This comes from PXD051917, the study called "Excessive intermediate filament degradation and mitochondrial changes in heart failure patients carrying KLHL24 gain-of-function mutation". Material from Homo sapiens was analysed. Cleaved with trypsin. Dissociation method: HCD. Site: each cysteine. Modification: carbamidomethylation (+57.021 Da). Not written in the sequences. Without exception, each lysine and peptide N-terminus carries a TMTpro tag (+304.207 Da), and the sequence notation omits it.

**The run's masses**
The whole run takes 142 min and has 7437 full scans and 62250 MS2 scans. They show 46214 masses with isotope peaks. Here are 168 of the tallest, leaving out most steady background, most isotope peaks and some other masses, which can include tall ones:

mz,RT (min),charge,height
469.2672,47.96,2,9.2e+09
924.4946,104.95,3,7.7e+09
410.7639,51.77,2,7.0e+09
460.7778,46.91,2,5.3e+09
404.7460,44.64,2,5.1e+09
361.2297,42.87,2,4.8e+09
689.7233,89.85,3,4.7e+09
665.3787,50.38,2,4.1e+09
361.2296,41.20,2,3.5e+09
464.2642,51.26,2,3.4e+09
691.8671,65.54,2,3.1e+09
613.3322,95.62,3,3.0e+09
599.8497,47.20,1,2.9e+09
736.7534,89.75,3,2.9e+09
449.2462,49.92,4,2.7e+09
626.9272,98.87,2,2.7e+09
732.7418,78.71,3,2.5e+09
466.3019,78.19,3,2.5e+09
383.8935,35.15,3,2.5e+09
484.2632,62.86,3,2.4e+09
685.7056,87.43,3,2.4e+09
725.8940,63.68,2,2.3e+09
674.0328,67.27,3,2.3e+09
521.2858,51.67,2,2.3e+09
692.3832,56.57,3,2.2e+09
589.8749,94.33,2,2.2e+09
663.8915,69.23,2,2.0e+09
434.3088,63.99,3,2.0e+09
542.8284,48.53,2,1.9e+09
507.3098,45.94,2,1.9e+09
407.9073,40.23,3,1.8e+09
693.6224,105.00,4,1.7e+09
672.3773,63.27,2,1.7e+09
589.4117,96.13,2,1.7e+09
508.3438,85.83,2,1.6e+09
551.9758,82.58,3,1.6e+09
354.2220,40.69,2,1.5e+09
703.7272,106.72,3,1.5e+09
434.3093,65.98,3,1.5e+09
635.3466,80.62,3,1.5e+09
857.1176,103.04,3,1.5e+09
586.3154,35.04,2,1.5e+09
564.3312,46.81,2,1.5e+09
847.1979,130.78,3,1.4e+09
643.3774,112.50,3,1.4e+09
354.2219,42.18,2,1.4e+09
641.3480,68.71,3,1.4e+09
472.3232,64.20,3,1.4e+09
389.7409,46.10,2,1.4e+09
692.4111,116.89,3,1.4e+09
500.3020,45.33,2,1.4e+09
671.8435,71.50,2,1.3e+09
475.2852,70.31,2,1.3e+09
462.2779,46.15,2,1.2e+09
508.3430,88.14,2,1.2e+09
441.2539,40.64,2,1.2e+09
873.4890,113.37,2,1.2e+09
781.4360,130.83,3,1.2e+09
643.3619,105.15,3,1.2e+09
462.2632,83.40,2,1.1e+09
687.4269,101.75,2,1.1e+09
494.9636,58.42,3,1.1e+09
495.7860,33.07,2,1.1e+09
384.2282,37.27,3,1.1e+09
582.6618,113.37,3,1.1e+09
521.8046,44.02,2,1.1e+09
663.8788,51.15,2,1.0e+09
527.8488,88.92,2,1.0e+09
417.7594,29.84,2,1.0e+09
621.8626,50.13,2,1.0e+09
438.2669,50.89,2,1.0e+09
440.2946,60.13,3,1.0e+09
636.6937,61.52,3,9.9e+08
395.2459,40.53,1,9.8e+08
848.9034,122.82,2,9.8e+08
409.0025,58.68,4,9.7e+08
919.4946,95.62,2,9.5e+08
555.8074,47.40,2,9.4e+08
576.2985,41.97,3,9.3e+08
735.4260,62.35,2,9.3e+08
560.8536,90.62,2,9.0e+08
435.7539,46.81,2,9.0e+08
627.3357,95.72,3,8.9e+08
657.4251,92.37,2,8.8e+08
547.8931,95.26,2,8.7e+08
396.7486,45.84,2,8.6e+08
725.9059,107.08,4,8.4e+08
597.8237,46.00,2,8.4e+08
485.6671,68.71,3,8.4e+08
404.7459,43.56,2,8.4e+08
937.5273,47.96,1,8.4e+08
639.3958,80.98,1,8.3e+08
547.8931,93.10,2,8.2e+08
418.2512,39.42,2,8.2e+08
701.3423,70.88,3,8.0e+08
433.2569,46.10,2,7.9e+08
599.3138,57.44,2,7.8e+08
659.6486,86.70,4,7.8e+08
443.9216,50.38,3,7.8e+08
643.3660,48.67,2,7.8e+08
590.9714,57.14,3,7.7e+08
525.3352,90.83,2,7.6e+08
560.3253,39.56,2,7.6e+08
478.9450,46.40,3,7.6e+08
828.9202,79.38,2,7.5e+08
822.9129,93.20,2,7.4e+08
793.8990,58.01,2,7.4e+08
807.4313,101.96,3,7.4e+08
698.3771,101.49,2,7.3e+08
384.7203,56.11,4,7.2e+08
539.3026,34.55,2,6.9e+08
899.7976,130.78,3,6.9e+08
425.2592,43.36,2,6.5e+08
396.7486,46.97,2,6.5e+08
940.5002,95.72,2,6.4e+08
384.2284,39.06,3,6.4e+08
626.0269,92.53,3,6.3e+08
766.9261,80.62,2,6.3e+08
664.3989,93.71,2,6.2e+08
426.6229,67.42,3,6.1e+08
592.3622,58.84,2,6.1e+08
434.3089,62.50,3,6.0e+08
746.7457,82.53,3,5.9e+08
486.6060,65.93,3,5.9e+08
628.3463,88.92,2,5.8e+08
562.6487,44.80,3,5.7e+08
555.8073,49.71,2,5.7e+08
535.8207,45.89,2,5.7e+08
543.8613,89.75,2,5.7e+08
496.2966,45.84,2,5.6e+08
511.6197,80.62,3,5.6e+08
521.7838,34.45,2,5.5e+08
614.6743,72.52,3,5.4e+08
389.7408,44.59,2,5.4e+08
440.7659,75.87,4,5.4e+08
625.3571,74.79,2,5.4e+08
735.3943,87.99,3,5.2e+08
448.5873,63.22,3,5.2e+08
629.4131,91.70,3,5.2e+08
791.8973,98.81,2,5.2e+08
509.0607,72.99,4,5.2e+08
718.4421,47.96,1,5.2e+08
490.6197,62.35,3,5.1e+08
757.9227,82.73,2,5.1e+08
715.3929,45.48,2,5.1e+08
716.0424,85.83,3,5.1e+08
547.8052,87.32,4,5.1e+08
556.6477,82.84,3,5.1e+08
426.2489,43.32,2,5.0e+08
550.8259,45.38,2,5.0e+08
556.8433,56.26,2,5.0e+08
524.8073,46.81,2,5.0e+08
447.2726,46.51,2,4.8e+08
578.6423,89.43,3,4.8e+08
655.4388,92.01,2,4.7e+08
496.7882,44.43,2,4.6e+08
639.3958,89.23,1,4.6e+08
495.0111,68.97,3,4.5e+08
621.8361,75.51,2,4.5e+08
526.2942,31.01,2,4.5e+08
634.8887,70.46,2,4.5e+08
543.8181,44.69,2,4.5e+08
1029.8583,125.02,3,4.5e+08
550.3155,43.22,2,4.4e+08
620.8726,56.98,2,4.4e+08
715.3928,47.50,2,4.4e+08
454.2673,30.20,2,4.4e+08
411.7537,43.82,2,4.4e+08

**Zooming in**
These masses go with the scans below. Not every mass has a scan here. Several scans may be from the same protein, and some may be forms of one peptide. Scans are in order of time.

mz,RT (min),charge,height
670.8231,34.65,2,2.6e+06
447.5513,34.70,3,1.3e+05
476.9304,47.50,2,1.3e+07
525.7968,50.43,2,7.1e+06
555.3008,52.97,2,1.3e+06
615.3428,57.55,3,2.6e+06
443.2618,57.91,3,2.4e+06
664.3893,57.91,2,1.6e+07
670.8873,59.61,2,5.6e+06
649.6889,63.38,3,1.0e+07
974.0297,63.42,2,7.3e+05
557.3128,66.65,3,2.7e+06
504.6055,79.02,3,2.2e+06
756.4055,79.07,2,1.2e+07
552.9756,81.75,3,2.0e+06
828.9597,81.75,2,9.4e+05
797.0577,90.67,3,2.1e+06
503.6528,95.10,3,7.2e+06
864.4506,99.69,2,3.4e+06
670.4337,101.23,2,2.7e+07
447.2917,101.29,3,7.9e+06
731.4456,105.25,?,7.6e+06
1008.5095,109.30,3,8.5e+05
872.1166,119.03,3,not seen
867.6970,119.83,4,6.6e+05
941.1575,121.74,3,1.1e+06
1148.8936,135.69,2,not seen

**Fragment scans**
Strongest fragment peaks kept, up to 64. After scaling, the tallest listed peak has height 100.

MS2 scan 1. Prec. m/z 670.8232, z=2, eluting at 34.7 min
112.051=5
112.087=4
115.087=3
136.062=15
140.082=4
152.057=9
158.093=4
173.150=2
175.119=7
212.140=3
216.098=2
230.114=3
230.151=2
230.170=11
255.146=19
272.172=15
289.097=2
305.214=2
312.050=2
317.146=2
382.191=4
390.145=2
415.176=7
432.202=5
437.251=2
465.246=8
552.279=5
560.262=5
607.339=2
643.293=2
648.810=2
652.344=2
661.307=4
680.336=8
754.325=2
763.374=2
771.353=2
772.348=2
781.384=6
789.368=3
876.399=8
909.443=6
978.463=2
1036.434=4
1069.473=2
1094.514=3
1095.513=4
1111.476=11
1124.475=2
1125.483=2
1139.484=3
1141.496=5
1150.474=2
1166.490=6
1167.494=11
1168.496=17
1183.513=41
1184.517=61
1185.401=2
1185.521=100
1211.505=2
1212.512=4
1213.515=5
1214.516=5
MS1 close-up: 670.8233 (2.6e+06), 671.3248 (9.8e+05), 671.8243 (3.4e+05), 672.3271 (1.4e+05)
Peak identities: 255.15 is y2-NH3 | 272.17 is y2 | 680.34 is b3 | 465.25 is b1 | 876.40 is y7 | 175.12 is y1 | 415.18 is y3-NH3 | 781.38 is b4 | 909.44 is b5 | 560.26 is y4 | 432.20 is y3 | 552.28 is b2 | 661.31 is y5 | 112.09 is imm R-NH3 | 158.09 is y1-NH3 | 789.37 is y6 | 763.37 is b4-H2O | 317.15 is int(SQT) | 772.35 is y6-NH3 | 390.15 is int(TQC) | 652.34 is a3 | 437.25 is a1 | 305.21 is tag ion | 1069.47 is b6 | 771.35 is y6-H2O | 643.29 is y5-H2O
Top candidate: CSQTQCPR, very strong, 99%
From: Protein PML (PML, P29590)

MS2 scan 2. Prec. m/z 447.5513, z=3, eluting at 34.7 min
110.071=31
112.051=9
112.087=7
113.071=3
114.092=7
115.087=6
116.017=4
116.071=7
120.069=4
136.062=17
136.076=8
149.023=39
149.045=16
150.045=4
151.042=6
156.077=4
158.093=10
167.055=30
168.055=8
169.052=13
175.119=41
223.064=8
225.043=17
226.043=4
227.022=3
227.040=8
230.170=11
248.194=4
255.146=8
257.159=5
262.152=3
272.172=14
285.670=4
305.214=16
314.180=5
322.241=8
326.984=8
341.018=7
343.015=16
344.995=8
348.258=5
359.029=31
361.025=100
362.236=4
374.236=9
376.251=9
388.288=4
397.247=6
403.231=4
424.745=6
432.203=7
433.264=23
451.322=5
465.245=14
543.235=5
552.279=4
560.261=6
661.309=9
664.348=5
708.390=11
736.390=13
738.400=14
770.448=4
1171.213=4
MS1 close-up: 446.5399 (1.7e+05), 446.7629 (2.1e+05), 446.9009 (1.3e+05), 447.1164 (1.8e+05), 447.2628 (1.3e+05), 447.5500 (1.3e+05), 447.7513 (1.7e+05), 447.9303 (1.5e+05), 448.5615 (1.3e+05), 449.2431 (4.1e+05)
The same neutral mass as scan 1, in a different charge state and at about the same time. Shared peaks include scan 1's b1, b2, y1, y2, y3, y4 and y5.
Peak identities: 175.12 is y1 | 305.21 is tag ion | 272.17 is y2 | 465.25 is b1 | 158.09 is y1-NH3 | 661.31 is y5 | 255.15 is y2-NH3 | 112.09 is imm R-NH3 | 432.20 is y3 | 560.26 is y4 | 543.24 is y4-NH3 | 552.28 is b2
Top candidate: CSQTQCPR, very strong, 99%
From: Protein PML (PML, P29590)

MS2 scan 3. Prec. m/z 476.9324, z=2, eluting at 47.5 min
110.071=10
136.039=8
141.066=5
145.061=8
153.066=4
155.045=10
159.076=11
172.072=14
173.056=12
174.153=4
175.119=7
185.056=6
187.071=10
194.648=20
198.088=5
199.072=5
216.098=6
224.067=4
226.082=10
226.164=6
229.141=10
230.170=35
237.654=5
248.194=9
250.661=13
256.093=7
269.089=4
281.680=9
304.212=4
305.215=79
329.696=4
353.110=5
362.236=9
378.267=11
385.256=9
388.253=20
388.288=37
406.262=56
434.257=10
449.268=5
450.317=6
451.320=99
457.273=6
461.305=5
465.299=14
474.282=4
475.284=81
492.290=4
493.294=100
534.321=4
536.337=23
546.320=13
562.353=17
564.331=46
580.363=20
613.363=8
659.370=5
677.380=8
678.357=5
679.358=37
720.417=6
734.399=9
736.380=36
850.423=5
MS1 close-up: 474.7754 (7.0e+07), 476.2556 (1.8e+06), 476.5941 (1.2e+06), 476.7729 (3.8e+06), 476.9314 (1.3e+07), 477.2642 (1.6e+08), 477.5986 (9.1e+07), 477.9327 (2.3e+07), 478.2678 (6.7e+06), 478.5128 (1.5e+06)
Peak identities: none
Top candidate: unassigned

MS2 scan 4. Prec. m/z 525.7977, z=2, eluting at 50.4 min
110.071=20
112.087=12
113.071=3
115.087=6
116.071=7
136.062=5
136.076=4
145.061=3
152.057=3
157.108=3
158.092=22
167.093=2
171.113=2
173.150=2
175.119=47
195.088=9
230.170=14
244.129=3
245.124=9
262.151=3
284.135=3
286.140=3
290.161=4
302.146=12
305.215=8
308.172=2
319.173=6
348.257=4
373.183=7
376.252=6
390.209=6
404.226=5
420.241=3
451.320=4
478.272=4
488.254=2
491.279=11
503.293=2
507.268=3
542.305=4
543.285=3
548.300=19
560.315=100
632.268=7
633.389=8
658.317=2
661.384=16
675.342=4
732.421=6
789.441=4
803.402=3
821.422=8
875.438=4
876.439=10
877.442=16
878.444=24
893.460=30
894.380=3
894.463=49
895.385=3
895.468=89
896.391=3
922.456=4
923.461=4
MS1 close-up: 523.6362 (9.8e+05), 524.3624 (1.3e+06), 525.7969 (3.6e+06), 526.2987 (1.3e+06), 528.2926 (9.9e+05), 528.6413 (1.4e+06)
Peak identities: 560.32 is y6 | 175.12 is y1 | 158.09 is y1-NH3 | 548.30 is b3 | 661.38 is b4 | 112.09 is imm R-NH3 | 302.15 is y3-NH3 | 491.28 is b2 | 245.12 is y2-NH3 | 305.22 is tag ion | 633.39 is a4 | 373.18 is y4-NH3 | 376.25 is b1 | 732.42 is b5 | 319.17 is y3 | 390.21 is y4 | 675.34 is y7 | 542.31 is y6-H2O | 348.26 is a1 | 789.44 is b6 | 543.29 is y6-NH3 | 262.15 is y2 | 145.06 is int(GS) | 286.14 is int(DGL) | 157.11 is y1-H2O | 171.11 is int(GL) | 503.29 is y5 | 658.32 is y7-NH3
Top candidate: ADGLAGSR, very strong, 99%
From: Ataxin-1 (ATXN1, P54253)

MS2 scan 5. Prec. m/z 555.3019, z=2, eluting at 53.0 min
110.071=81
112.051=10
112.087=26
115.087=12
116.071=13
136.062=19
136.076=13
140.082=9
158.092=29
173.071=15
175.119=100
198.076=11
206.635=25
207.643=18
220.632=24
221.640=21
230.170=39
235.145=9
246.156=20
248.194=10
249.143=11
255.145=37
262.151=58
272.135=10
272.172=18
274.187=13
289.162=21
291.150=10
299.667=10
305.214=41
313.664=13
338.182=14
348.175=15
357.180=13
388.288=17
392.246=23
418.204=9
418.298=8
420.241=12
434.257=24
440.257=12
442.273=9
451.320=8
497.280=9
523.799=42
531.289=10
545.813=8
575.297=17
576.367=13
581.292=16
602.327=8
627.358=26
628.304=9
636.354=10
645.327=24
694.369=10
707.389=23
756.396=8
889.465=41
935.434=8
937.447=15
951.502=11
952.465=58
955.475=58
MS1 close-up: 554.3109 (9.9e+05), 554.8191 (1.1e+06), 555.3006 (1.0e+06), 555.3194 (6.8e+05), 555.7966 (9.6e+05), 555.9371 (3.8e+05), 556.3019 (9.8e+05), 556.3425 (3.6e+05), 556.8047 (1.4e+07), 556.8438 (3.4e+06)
Peak identities: 175.12 is y1 | 305.21 is tag ion | 255.15 is y2-NH3 | 158.09 is y1-NH3 | 112.09 is imm R-NH3 | 707.39 is b4 | 272.17 is y2 | 575.30 is y5 | 636.35 is b3
Top candidate: TETAMPR, very strong, 99%
From: DNA replication complex GINS protein PSF3 (GINS3, Q9BRX5)

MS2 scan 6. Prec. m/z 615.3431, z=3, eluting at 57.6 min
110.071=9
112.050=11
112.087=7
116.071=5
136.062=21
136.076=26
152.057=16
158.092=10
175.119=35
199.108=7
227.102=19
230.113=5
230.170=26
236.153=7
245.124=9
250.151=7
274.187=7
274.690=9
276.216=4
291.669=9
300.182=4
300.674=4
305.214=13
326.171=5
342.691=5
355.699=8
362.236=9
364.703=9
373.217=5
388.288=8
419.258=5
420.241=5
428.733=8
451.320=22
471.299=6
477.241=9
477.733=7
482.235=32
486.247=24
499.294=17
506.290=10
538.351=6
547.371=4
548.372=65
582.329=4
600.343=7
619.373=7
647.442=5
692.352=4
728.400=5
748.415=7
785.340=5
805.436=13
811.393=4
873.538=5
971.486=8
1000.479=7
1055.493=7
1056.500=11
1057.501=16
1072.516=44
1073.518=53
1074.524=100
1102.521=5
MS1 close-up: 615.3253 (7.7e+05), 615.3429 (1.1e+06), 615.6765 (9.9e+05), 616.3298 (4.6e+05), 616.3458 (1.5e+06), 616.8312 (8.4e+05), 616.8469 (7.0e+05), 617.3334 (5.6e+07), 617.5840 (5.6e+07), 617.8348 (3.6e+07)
Peak identities: 548.37 is y2 | 486.25 is b6²⁺ | 451.32 is y1 | 499.29 is b2 | 305.21 is tag ion | 110.07 is imm H | 291.67 is b3-H2O²⁺ | 362.24 is b1 | 364.70 is b4²⁺ | 274.69 is y2²⁺ | 477.24 is b6-H2O²⁺ | 428.73 is b5²⁺ | 355.70 is b4-H2O²⁺ | 971.49 is b6 | 250.15 is b2²⁺ | 600.34 is b3 | 477.73 is b6-NH3²⁺ | 471.30 is a2 | 647.44 is y3 | 728.40 is b4 | 873.54 is y5 | 326.17 is int(PEV) | 582.33 is b3-H2O | 300.67 is b3²⁺
Top candidate: GHTQQDPEVPK, very strong, 99%
From: Interferon-induced 35 kDa protein (IFI35, P80217)

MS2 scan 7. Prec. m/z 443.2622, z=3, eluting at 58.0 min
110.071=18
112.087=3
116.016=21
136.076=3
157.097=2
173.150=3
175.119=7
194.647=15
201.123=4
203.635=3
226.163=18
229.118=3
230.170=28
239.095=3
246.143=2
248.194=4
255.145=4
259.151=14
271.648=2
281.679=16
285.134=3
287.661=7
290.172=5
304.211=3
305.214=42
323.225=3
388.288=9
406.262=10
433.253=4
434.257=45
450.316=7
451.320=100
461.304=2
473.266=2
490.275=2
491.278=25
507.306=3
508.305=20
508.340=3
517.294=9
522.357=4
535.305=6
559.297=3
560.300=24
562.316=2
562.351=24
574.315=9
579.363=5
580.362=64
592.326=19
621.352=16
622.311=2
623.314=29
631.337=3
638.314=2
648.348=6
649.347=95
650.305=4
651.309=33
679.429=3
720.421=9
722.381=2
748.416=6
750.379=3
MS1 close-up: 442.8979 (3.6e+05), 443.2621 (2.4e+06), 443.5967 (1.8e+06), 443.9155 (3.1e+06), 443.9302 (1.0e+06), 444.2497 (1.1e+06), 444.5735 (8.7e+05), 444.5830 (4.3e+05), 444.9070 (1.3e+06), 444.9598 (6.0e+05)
Peak identities: 451.32 is y1 | 649.35 is b4 | 580.36 is y2 | 434.26 is b1 | 305.21 is tag ion | 562.35 is y2-H2O | 592.33 is b3 | 226.16 is y1²⁺ | 281.68 is y2-H2O²⁺ | 621.35 is a4 | 406.26 is a1 | 720.42 is a5 | 517.29 is b2-H2O | 574.32 is b3-H2O | 748.42 is b5 | 535.31 is b2 | 201.12 is int(VE-CO) | 679.43 is y3 | 631.34 is b4-H2O | 229.12 is int(VE) | 507.31 is a2 | 157.10 is int(GV)
Top candidate: ETGGVEK, strong, 95%
From: Double-strand-break repair protein rad21 homolog (RAD21, O60216)

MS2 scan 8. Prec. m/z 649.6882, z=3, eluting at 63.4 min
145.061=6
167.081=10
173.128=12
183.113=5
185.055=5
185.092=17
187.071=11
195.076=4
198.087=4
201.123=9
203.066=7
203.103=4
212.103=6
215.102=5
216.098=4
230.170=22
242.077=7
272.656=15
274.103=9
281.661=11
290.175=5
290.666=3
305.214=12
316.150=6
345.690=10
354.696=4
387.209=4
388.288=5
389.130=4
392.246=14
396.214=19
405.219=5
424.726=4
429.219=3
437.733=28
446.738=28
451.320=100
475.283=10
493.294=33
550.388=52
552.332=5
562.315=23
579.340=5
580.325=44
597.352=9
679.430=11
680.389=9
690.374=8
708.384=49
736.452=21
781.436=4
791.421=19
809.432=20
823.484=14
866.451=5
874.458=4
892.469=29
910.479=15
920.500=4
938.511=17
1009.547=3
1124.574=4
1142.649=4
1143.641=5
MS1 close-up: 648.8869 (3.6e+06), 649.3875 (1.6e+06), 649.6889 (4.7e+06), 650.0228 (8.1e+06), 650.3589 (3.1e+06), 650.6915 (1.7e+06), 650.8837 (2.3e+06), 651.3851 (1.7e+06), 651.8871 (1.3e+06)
Peak identities: 451.32 is y1 | 550.39 is y2 | 708.38 is b4 | 580.33 is b3 | 493.29 is b2 | 892.47 is b6-H2O | 562.32 is b3-H2O | 736.45 is y4 | 809.43 is b5 | 791.42 is b5-H2O | 185.09 is int(TT-H2O) | 938.51 is y6 | 910.48 is b6 | 392.25 is b1 | 823.48 is y5 | 173.13 is int(TV-CO) | 305.21 is tag ion | 679.43 is y3 | 187.07 is int(GE) | 475.28 is b2-H2O | 680.39 is a4 | 201.12 is int(TV) | 274.10 is int(SGE) | 690.37 is b4-H2O | 203.07 is int(DS) | 145.06 is int(SG) | 316.15 is int(TVD) | 183.11 is int(TV-H2O) | 185.06 is int(DS-H2O) | 215.10 is int(VD) | 552.33 is a3 | 216.10 is int(SQ) | 198.09 is int(SQ-H2O) | 203.10 is int(TT) | 389.13 is int(DSGE) | 1124.57 is b8 | 781.44 is a5 | 920.50 is y6-H2O | 1009.55 is b7
Top candidate: STSQTTVDSGEVK, very strong, 99%
From: Ubiquinone biosynthesis O-methyltransferase, mitochondrial (COQ3, Q9NZJ6)

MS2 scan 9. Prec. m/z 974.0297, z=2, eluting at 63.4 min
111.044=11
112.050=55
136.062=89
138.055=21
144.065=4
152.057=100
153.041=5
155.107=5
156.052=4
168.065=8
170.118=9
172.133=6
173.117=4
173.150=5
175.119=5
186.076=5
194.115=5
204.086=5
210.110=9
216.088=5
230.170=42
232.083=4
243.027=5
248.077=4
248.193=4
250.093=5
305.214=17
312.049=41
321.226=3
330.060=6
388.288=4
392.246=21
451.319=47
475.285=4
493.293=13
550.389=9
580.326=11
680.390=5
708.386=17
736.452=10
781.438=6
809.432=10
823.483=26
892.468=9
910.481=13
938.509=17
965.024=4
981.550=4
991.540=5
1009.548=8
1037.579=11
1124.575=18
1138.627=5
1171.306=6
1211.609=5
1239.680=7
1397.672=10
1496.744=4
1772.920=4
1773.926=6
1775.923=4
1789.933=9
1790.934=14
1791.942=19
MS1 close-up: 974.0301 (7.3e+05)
The same neutral mass as scan 8, at another charge and at about the same time. The peaks in common include scan 8's b6, b7, b8, y1, y2, y4, y5 and y6.
Peak identities: 451.32 is y1 | 823.48 is y5 | 392.25 is b1 | 1124.58 is b8 | 938.51 is y6 | 305.21 is tag ion | 708.39 is b4 | 493.29 is b2 | 910.48 is b6 | 1037.58 is y7 | 580.33 is b3 | 809.43 is b5 | 736.45 is y4 | 1397.67 is b11 | 550.39 is y2 | 892.47 is b6-H2O | 1009.55 is b7 | 1239.68 is y9 | 781.44 is a5 | 991.54 is b7-H2O | 1138.63 is y8 | 680.39 is a4 | 1211.61 is b9 | 965.02 is p-H2O²⁺ | 981.55 is a7 | 1496.74 is b12 | 475.29 is b2-H2O
Top candidate: STSQTTVDSGEVK, very strong, 99%
From: Ubiquinone biosynthesis O-methyltransferase, mitochondrial (COQ3, Q9NZJ6)

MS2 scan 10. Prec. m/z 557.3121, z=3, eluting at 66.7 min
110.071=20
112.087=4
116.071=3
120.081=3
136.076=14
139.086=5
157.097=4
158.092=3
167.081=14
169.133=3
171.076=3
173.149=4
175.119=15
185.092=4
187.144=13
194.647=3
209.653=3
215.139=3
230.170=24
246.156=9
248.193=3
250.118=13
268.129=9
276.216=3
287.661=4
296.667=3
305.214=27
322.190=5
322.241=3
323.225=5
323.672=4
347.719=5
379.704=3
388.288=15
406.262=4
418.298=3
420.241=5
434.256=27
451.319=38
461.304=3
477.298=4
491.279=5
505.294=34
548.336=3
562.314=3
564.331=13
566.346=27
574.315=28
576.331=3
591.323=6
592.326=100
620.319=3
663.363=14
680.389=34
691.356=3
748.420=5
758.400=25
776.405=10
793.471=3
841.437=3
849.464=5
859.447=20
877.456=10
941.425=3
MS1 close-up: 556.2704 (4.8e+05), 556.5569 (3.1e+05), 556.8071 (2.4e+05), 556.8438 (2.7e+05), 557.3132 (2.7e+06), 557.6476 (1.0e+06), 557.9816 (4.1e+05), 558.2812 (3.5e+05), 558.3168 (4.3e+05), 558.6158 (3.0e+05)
Peak identities: 592.33 is b3 | 451.32 is y1 | 680.39 is y3 | 505.29 is b2 | 574.32 is b3-H2O | 566.35 is y2 | 305.21 is tag ion | 434.26 is b1 | 758.40 is b5-H2O | 859.45 is b6-H2O | 663.36 is y3-NH3 | 167.08 is int(SP-H2O) | 564.33 is a3 | 187.14 is int(TL-CO) | 776.41 is b5 | 877.46 is b6 | 491.28 is y6²⁺ | 748.42 is a5 | 849.46 is a6 | 406.26 is a1 | 157.10 is int(SP-CO) | 185.09 is int(SP) | 477.30 is a2 | 215.14 is int(TL) | 793.47 is y4 | 548.34 is y2-H2O
Top candidate: EASPSTLNDK, very strong, 99%
From: Ataxin-1 (ATXN1, P54253)

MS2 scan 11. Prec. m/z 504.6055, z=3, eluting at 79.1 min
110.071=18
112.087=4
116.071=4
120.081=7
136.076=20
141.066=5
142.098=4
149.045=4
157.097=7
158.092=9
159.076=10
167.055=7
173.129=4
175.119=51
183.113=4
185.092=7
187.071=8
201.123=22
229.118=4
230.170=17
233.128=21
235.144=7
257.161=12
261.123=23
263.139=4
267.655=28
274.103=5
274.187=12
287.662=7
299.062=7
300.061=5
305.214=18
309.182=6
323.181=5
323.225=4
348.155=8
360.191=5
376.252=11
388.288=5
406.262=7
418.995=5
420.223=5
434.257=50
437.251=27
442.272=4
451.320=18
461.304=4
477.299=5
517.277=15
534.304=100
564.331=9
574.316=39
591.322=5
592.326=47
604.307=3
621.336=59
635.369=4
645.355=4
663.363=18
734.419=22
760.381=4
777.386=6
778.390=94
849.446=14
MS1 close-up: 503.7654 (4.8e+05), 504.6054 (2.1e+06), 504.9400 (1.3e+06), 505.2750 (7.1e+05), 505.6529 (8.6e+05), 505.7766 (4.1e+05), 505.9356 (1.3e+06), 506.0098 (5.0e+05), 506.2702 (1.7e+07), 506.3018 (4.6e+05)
Peak identities: 534.30 is y4 | 778.39 is b5 | 621.34 is y5 | 175.12 is y1 | 434.26 is b1 | 592.33 is b3 | 574.32 is b3-H2O | 267.66 is y4²⁺ | 437.25 is y3 | 261.12 is int(PY) | 201.12 is int(LS) | 734.42 is y6 | 233.13 is int(PY-CO) | 136.08 is imm Y | 663.36 is b4 | 305.21 is tag ion | 517.28 is y4-NH3 | 849.45 is y7 | 274.19 is y2 | 257.16 is y2-NH3 | 159.08 is int(AS) | 158.09 is y1-NH3 | 564.33 is a3 | 187.07 is int(AD) | 348.16 is int(SPY) | 157.10 is int(SP-CO) | 406.26 is a1 | 235.14 is int(YV-CO) | 185.09 is int(SP) | 477.30 is a2 | 360.19 is y10³⁺ | 420.22 is y3-NH3 | 274.10 is int(SAD) | 141.07 is int(AS-H2O) | 645.36 is b4-H2O | 112.09 is imm R-NH3 | 760.38 is b5-H2O | 263.14 is int(YV) | 229.12 is int(DL) | 635.37 is a4 | 183.11 is int(LS-H2O) | 173.13 is int(LS-CO) | 604.31 is y5-NH3
Top candidate: EASADLSPYVR, very strong, 99%
From: AP-3 complex subunit beta-1 (AP3B1, O00203)

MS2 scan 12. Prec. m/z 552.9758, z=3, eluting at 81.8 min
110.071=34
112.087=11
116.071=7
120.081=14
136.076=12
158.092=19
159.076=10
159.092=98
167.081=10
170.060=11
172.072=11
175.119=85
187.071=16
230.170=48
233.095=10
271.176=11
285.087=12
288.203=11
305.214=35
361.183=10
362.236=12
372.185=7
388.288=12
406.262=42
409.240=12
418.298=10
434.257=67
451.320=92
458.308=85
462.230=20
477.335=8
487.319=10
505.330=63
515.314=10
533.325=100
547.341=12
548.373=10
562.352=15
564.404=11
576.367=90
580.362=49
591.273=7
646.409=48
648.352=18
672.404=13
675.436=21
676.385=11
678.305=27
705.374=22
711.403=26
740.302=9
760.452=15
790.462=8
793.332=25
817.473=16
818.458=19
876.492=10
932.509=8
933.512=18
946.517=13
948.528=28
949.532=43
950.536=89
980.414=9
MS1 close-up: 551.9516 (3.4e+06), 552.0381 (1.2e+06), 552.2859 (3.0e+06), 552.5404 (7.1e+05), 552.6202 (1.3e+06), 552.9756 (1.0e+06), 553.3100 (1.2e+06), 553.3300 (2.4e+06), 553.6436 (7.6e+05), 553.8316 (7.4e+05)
Peak identities: 533.33 is b2 | 451.32 is y1 | 434.26 is b1 | 505.33 is a2 | 580.36 is y2 | 646.41 is b3 | 406.26 is a1 | 305.21 is tag ion | 711.40 is y3 | 817.47 is b5 | 562.35 is y2-H2O | 760.45 is b4 | 946.52 is b6 | 515.31 is b2-H2O
Top candidate: EVLNGEMEK, very strong, 99%
From: Ataxin-1 (ATXN1, P54253)

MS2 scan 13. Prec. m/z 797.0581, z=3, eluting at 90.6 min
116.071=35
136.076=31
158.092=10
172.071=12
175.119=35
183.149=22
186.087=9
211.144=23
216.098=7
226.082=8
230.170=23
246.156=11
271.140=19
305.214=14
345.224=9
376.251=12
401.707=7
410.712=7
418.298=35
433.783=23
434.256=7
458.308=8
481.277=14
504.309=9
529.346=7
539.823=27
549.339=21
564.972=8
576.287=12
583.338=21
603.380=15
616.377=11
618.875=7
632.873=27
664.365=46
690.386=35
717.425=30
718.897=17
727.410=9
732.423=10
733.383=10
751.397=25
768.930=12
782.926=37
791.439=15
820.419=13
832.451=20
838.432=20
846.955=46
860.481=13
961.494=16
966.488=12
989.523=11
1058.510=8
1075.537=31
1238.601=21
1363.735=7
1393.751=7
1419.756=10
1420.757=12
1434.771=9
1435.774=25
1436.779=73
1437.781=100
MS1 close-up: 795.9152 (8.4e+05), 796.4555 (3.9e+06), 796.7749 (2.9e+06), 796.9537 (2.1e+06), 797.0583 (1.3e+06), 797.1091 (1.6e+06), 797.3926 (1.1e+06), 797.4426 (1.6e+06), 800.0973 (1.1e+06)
Peak identities: 664.37 is b3 | 418.30 is b1 | 175.12 is y1 | 1075.54 is y10 | 136.08 is imm Y | 717.43 is y7 | 751.40 is b4 | 549.34 is b2 | 1238.60 is y11 | 838.43 is b5 | 832.45 is y8 | 961.49 is y9 | 305.21 is tag ion | 820.42 is b5-H2O | 966.49 is b6 | 246.16 is y2 | 616.38 is y6 | 733.38 is b4-H2O | 158.09 is y1-NH3 | 345.22 is y3 | 1058.51 is y10-NH3 | 458.31 is y4 | 529.35 is y5
Top candidate: IMDSSQNAYNEDTSALVAR, very strong, 99%
From: DNA replication complex GINS protein PSF3 (GINS3, Q9BRX5)
Likely interfering peptide: AQVEQELTTLR/2 at m/z 796.46, with 504.31 is b2 | 603.38 is b3 | 732.42 is b4 | 860.48 is b5 | 989.52 is b6

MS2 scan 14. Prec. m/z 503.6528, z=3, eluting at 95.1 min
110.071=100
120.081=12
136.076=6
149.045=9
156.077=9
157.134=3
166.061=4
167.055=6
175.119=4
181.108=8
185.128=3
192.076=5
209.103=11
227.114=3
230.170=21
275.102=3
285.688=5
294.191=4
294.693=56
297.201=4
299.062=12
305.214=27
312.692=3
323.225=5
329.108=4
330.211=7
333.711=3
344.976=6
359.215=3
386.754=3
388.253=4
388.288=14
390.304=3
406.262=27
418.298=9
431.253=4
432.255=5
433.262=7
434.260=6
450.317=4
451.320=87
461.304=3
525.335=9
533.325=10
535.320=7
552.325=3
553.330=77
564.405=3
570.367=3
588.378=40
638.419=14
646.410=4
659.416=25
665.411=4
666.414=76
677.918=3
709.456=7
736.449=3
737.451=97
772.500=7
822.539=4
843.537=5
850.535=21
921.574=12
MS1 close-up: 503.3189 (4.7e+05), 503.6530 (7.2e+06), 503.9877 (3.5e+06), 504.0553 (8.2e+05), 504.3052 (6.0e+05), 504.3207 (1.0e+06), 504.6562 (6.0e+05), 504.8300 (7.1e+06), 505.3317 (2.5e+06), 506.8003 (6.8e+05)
Peak identities: 110.07 is imm H | 737.45 is b4 | 451.32 is y1 | 553.33 is b2 | 666.41 is b3 | 294.69 is y2²⁺ | 588.38 is y2 | 406.26 is b1 | 305.21 is tag ion | 659.42 is y3 | 850.54 is b5 | 638.42 is a3 | 120.08 is imm F | 921.57 is b6 | 209.10 is int(AH) | 525.34 is a2 | 181.11 is int(AH-CO) | 709.46 is a4 | 535.32 is b2-H2O | 772.50 is y4 | 330.21 is y3²⁺ | 843.54 is y5 | 822.54 is a5 | 157.13 is int(LA-CO) | 185.13 is int(LA) | 386.75 is y4²⁺ | 570.37 is y2-H2O
Top candidate: TFLALAHK, very strong, 99%
From: Ubiquinone biosynthesis O-methyltransferase, mitochondrial (COQ3, Q9NZJ6)

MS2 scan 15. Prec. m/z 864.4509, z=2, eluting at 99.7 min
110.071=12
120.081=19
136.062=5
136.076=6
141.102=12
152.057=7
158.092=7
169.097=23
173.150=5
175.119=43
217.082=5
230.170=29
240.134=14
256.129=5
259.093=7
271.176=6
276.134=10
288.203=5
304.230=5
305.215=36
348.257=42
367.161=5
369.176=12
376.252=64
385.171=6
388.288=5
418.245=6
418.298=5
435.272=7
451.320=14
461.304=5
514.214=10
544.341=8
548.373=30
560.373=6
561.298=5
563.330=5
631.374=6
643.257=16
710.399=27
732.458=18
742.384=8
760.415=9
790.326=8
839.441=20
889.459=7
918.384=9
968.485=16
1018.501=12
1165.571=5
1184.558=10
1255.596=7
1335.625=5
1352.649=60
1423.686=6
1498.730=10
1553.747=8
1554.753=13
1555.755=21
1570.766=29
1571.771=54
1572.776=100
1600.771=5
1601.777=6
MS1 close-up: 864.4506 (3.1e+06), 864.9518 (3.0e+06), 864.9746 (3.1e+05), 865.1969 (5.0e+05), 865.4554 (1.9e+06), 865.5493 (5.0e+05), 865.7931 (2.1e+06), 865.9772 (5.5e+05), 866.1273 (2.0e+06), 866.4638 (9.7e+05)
Peak identities: 376.25 is b1 | 1352.65 is y11 | 175.12 is y1 | 348.26 is a1 | 305.22 is tag ion | 710.40 is y5 | 169.10 is int(PA) | 839.44 is y6 | 120.08 is imm F | 968.49 is y7 | 643.26 is int(PASEEE) | 1018.50 is b7 | 141.10 is int(PA-CO) | 514.21 is int(PASEE) | 276.13 is int(FQ) | 1184.56 is y9 | 760.42 is b5 | 544.34 is b3 | 435.27 is y3 | 1255.60 is y10 | 889.46 is b6 | 259.09 is int(EE) | 158.09 is y1-NH3 | 631.37 is b4 | 271.18 is y2-NH3 | 418.25 is y3-NH3 | 385.17 is int(PASE) | 256.13 is int(PAS) | 563.33 is y4 | 1335.63 is y11-NH3 | 288.20 is y2 | 1165.57 is b8 | 217.08 is int(SE)
Top candidate: APASEEEFQFLR, very strong, 99%
From: Protein PML (PML, P29590)

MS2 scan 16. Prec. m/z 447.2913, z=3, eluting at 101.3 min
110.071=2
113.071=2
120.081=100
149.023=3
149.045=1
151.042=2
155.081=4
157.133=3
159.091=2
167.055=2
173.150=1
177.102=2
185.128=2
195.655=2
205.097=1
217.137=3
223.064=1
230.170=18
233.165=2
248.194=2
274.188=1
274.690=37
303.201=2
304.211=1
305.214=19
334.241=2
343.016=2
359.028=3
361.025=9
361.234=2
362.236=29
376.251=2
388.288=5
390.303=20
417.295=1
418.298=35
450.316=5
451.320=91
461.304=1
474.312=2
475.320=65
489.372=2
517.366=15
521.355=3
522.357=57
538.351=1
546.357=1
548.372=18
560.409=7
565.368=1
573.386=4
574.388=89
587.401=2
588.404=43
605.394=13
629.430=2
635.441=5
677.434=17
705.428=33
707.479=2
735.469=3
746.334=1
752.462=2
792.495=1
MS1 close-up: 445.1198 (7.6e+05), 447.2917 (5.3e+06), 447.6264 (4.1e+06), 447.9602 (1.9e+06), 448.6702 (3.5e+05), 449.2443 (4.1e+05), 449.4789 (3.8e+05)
Peak identities: 451.32 is y1 | 574.39 is b3 | 522.36 is y2 | 418.30 is b1 | 705.43 is b4 | 390.30 is a1 | 305.21 is tag ion | 677.43 is a4 | 517.37 is b2 | 635.44 is y3 | 157.13 is int(IA-CO) | 489.37 is a2 | 185.13 is int(IA)
Top candidate: IVGMIAK, very strong, 99%
From: AP-3 complex subunit beta-1 (AP3B1, O00203)

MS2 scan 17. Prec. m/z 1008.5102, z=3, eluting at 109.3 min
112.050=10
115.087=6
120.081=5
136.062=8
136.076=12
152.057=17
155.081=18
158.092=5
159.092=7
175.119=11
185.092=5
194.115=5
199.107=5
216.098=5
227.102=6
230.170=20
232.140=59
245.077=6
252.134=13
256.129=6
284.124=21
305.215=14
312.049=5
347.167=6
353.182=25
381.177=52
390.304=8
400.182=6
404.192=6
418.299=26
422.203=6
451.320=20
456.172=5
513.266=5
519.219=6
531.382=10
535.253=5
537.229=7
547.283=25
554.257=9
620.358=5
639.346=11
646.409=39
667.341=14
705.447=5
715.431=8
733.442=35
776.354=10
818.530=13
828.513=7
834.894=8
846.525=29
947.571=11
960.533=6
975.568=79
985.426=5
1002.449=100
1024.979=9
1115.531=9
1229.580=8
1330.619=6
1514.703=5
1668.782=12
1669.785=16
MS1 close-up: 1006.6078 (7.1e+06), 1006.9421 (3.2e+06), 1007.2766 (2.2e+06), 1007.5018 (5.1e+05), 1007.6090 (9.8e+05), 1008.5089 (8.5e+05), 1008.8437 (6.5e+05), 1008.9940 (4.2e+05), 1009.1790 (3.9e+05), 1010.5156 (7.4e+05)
Peak identities: 1002.45 is y9 | 975.57 is b6 | 232.14 is y2 | 381.18 is int(EPPG) | 646.41 is b3 | 733.44 is b4 | 846.53 is b5 | 418.30 is b1 | 547.28 is y5 | 284.12 is int(PGE) | 155.08 is int(PG) | 1669.79 is y16 M+1 | 305.22 is tag ion | 818.53 is a5 | 252.13 is int(PPG) | 1668.78 is y16 | 175.12 is y1 | 947.57 is a6 | 531.38 is b2 | 776.35 is y7 | 554.26 is int(PGPSTN) | 1115.53 is y10 | 1024.98 is y20²⁺ | 834.89 is y16²⁺ | 715.43 is b4-H2O | 390.30 is a1 | 1229.58 is y11 | 828.51 is b5-H2O | 227.10 is int(EP) | 400.18 is int(PSTN) | 347.17 is y3 | 1330.62 is y12 | 513.27 is int(PSTNI) | 185.09 is int(PS) | 199.11 is int(EP-CO) | 158.09 is y1-NH3 | 456.17 is int(PEND) | 1514.70 is y14 | 216.10 is int(TN) | 985.43 is y9-NH3 | 535.25 is int(PPGEPG) | 705.45 is a4
Top candidate: LLDSLEPPGEPGPSTNIPENDTVDGR, very strong, 99%
From: Protein TFG (TFG, Q92734)

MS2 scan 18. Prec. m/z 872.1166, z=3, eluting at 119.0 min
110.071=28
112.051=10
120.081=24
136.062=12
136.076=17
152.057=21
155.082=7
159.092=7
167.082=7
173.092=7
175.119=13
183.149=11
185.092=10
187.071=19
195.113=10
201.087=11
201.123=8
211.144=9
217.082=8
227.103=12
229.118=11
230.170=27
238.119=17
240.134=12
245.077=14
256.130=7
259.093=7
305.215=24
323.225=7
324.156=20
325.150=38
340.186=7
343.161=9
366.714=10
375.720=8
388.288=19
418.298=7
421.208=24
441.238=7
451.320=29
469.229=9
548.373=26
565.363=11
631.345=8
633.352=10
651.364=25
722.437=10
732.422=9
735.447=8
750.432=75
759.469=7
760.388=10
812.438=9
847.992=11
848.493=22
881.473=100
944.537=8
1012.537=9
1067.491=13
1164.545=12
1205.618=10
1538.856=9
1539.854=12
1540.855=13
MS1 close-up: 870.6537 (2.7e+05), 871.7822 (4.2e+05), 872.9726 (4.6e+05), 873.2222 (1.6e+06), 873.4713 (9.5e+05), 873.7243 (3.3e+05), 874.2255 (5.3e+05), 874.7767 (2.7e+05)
Peak identities: 881.47 is b6 | 750.43 is b5 | 651.36 is b4 | 305.22 is tag ion | 421.21 is int(PPPE) | 324.16 is int(PPE) | 187.07 is y2-H2O | 238.12 is int(PSA-H2O) | 1067.49 is y10 | 1164.55 is y11 | 633.35 is b4-H2O | 722.44 is a5 | 1205.62 is b10-H2O | 343.16 is int(PSAS) | 732.42 is b5-H2O | 469.23 is int(EPIE) | 631.35 is int(PPPEPI) | 256.13 is int(PSA) | 340.19 is int(EPI)
Top candidate: GTSTVMPSASLLPPPEPIEEAEG selected as M+1, weak, 60%
From: Protein FAM117B (FAM117B, Q6P1L5), if the peptide is right

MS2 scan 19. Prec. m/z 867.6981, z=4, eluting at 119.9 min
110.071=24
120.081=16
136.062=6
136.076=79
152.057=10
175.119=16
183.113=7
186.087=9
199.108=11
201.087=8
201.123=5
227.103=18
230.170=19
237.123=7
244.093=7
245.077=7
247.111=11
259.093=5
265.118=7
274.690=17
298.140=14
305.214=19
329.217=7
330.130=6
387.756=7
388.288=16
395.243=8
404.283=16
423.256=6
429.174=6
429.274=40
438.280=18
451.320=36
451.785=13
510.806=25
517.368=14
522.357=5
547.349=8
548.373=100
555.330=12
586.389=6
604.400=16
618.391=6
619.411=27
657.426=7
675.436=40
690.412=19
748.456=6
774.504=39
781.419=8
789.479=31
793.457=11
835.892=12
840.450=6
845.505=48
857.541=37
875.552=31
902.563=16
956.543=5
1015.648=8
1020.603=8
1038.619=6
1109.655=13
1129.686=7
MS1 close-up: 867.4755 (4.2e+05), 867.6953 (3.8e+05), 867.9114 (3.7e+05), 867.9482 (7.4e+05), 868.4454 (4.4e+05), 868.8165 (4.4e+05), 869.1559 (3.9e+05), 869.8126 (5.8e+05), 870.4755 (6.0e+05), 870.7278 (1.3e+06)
Peak identities: 548.37 is y2 | 136.08 is imm Y | 845.51 is y5 | 675.44 is b4 | 774.50 is b5 | 857.54 is b6-H2O | 451.32 is y1 | 875.55 is b6 | 619.41 is y3 | 305.21 is tag ion | 227.10 is int(PE) | 274.69 is y2²⁺ | 604.40 is b3 | 404.28 is b1 | 298.14 is int(PEA) | 517.37 is b2 | 1109.66 is b8 | 199.11 is int(PE-CO) | 186.09 is int(NA) | 1020.60 is b7-H2O | 201.09 is int(EA) | 245.08 is int(DE) | 265.12 is int(TY) | 183.11 is int(LS-H2O) | 244.09 is int(NE) | 657.43 is b4-H2O | 237.12 is int(TY-CO) | 423.26 is y5²⁺ | 748.46 is y4 | 429.17 is int(NANE) | 1038.62 is b7 | 586.39 is b3-H2O | 330.13 is int(VDD) | 201.12 is int(LS) | 259.09 is int(EE) | 956.54 is y6-NH3
Top candidate: VLSAVTYAVDDEEAAEVNANEQPEAPK, very strong, 99%
From: Consortin (CNST, Q6PJW8)

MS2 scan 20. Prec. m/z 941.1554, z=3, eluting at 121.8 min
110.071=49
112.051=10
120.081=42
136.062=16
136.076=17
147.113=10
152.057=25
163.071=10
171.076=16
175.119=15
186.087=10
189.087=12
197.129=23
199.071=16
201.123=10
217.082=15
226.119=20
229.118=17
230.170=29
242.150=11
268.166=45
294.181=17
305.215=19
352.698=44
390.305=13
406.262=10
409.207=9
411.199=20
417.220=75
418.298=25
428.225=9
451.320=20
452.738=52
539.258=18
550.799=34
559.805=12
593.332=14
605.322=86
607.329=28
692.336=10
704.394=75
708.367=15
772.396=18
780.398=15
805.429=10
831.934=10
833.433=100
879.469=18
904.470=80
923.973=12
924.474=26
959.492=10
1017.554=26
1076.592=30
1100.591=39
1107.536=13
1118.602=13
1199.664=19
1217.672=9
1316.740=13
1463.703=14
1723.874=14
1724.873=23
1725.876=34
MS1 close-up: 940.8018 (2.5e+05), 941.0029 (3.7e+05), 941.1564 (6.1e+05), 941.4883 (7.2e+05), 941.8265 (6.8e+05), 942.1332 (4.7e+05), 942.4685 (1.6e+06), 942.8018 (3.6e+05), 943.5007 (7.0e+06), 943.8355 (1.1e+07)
Peak identities: 833.43 is b6 | 605.32 is b4 | 904.47 is b7 | 704.39 is b5 | 120.08 is imm F | 1100.59 is b9-H2O | 1017.55 is b8 | 411.20 is int(PQGQ) | 305.22 is tag ion | 1199.66 is b10-H2O | 539.26 is int(PQGQQ) | 1316.74 is b11 | 1118.60 is b9 | 242.15 is int(GLA) | 163.07 is y2 | 1217.67 is b10
Top candidate: GGGEVEALTVVPQGQQGLAVFTSESG, strong, 90%
From: Interferon-induced 35 kDa protein (IFI35, P80217)

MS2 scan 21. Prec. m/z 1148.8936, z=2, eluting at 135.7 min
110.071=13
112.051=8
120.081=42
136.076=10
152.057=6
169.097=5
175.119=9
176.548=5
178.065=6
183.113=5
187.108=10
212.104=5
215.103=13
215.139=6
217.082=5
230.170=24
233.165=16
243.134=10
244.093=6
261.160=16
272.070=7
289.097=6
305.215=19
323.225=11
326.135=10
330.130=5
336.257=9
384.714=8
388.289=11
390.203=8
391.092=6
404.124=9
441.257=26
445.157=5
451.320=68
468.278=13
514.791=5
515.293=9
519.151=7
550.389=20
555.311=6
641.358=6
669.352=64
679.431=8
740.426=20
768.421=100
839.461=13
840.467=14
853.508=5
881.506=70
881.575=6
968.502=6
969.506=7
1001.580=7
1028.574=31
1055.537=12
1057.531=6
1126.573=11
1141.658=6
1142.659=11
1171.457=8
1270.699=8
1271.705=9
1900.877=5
Peak identities: none
Top candidate: not identified

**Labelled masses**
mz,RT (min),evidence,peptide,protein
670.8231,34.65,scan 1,CSQTQCPR,PML
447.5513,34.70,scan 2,CSQTQCPR,PML
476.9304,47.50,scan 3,unassigned,-
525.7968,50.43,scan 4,ADGLAGSR,ATXN1
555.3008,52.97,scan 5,TETAMPR,GINS3
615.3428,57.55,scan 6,GHTQQDPEVPK,IFI35
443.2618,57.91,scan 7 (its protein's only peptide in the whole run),ETGGVEK,RAD21 (rests on one peptide)
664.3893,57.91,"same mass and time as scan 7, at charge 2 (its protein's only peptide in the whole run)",ETGGVEK,RAD21 (rests on one peptide)
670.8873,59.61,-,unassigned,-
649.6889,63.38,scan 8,STSQTTVDSGEVK,COQ3
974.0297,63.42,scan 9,STSQTTVDSGEVK,COQ3
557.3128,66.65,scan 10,EASPSTLNDK,ATXN1
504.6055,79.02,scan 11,EASADLSPYVR,AP3B1
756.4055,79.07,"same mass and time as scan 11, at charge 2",EASADLSPYVR,AP3B1
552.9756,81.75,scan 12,EVLNGEMEK,ATXN1
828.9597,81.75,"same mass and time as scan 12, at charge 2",EVLNGEMEK,ATXN1
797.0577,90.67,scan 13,IMDSSQNAYNEDTSALVAR,GINS3
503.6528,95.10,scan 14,TFLALAHK,COQ3
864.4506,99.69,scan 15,APASEEEFQFLR,PML
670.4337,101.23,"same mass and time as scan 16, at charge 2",IVGMIAK,AP3B1
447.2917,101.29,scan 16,IVGMIAK,AP3B1
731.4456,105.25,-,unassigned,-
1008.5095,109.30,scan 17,LLDSLEPPGEPGPSTNIPENDTVDGR,TFG
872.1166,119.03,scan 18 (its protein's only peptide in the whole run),GTSTVMPSASLLPPPEPIEEAEG selected as M+1 (uncertain),"FAM117B, if the peptide is right (rests on one peptide)"
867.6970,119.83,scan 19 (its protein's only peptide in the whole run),VLSAVTYAVDDEEAAEVNANEQPEAPK,CNST (rests on one peptide)
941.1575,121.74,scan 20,GGGEVEALTVVPQGQQGLAVFTSESG,IFI35
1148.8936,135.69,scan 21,unassigned,-

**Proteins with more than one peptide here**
- Scans 1, 2 and 15: 2 peptides of Protein PML (PML, P29590). These scans cover residues 45-56 and 479-486 of its 882 residues.
- Scans 4, 10 and 12: 3 peptides of Ataxin-1 (ATXN1, P54253). These scans cover residues 322-330, 404-413 and 713-720 of its 815 residues.
- Scans 5 and 13: 2 peptides of DNA replication complex GINS protein PSF3 (GINS3, Q9BRX5). These scans cover residues 36-42 and 149-167 of its 216 residues.
- Scans 6 and 20: 2 peptides of Interferon-induced 35 kDa protein (IFI35, P80217). These scans cover residues 54-64 and 261-286 of its 286 residues.
- Scans 8, 9 and 14: 2 peptides of Ubiquinone biosynthesis O-methyltransferase, mitochondrial (COQ3, Q9NZJ6). These scans cover residues 86-106 of its 369 residues.
- Scans 11 and 16: 2 peptides of AP-3 complex subunit beta-1 (AP3B1, O00203). These scans cover residues 66-72 and 157-167 of its 1094 residues.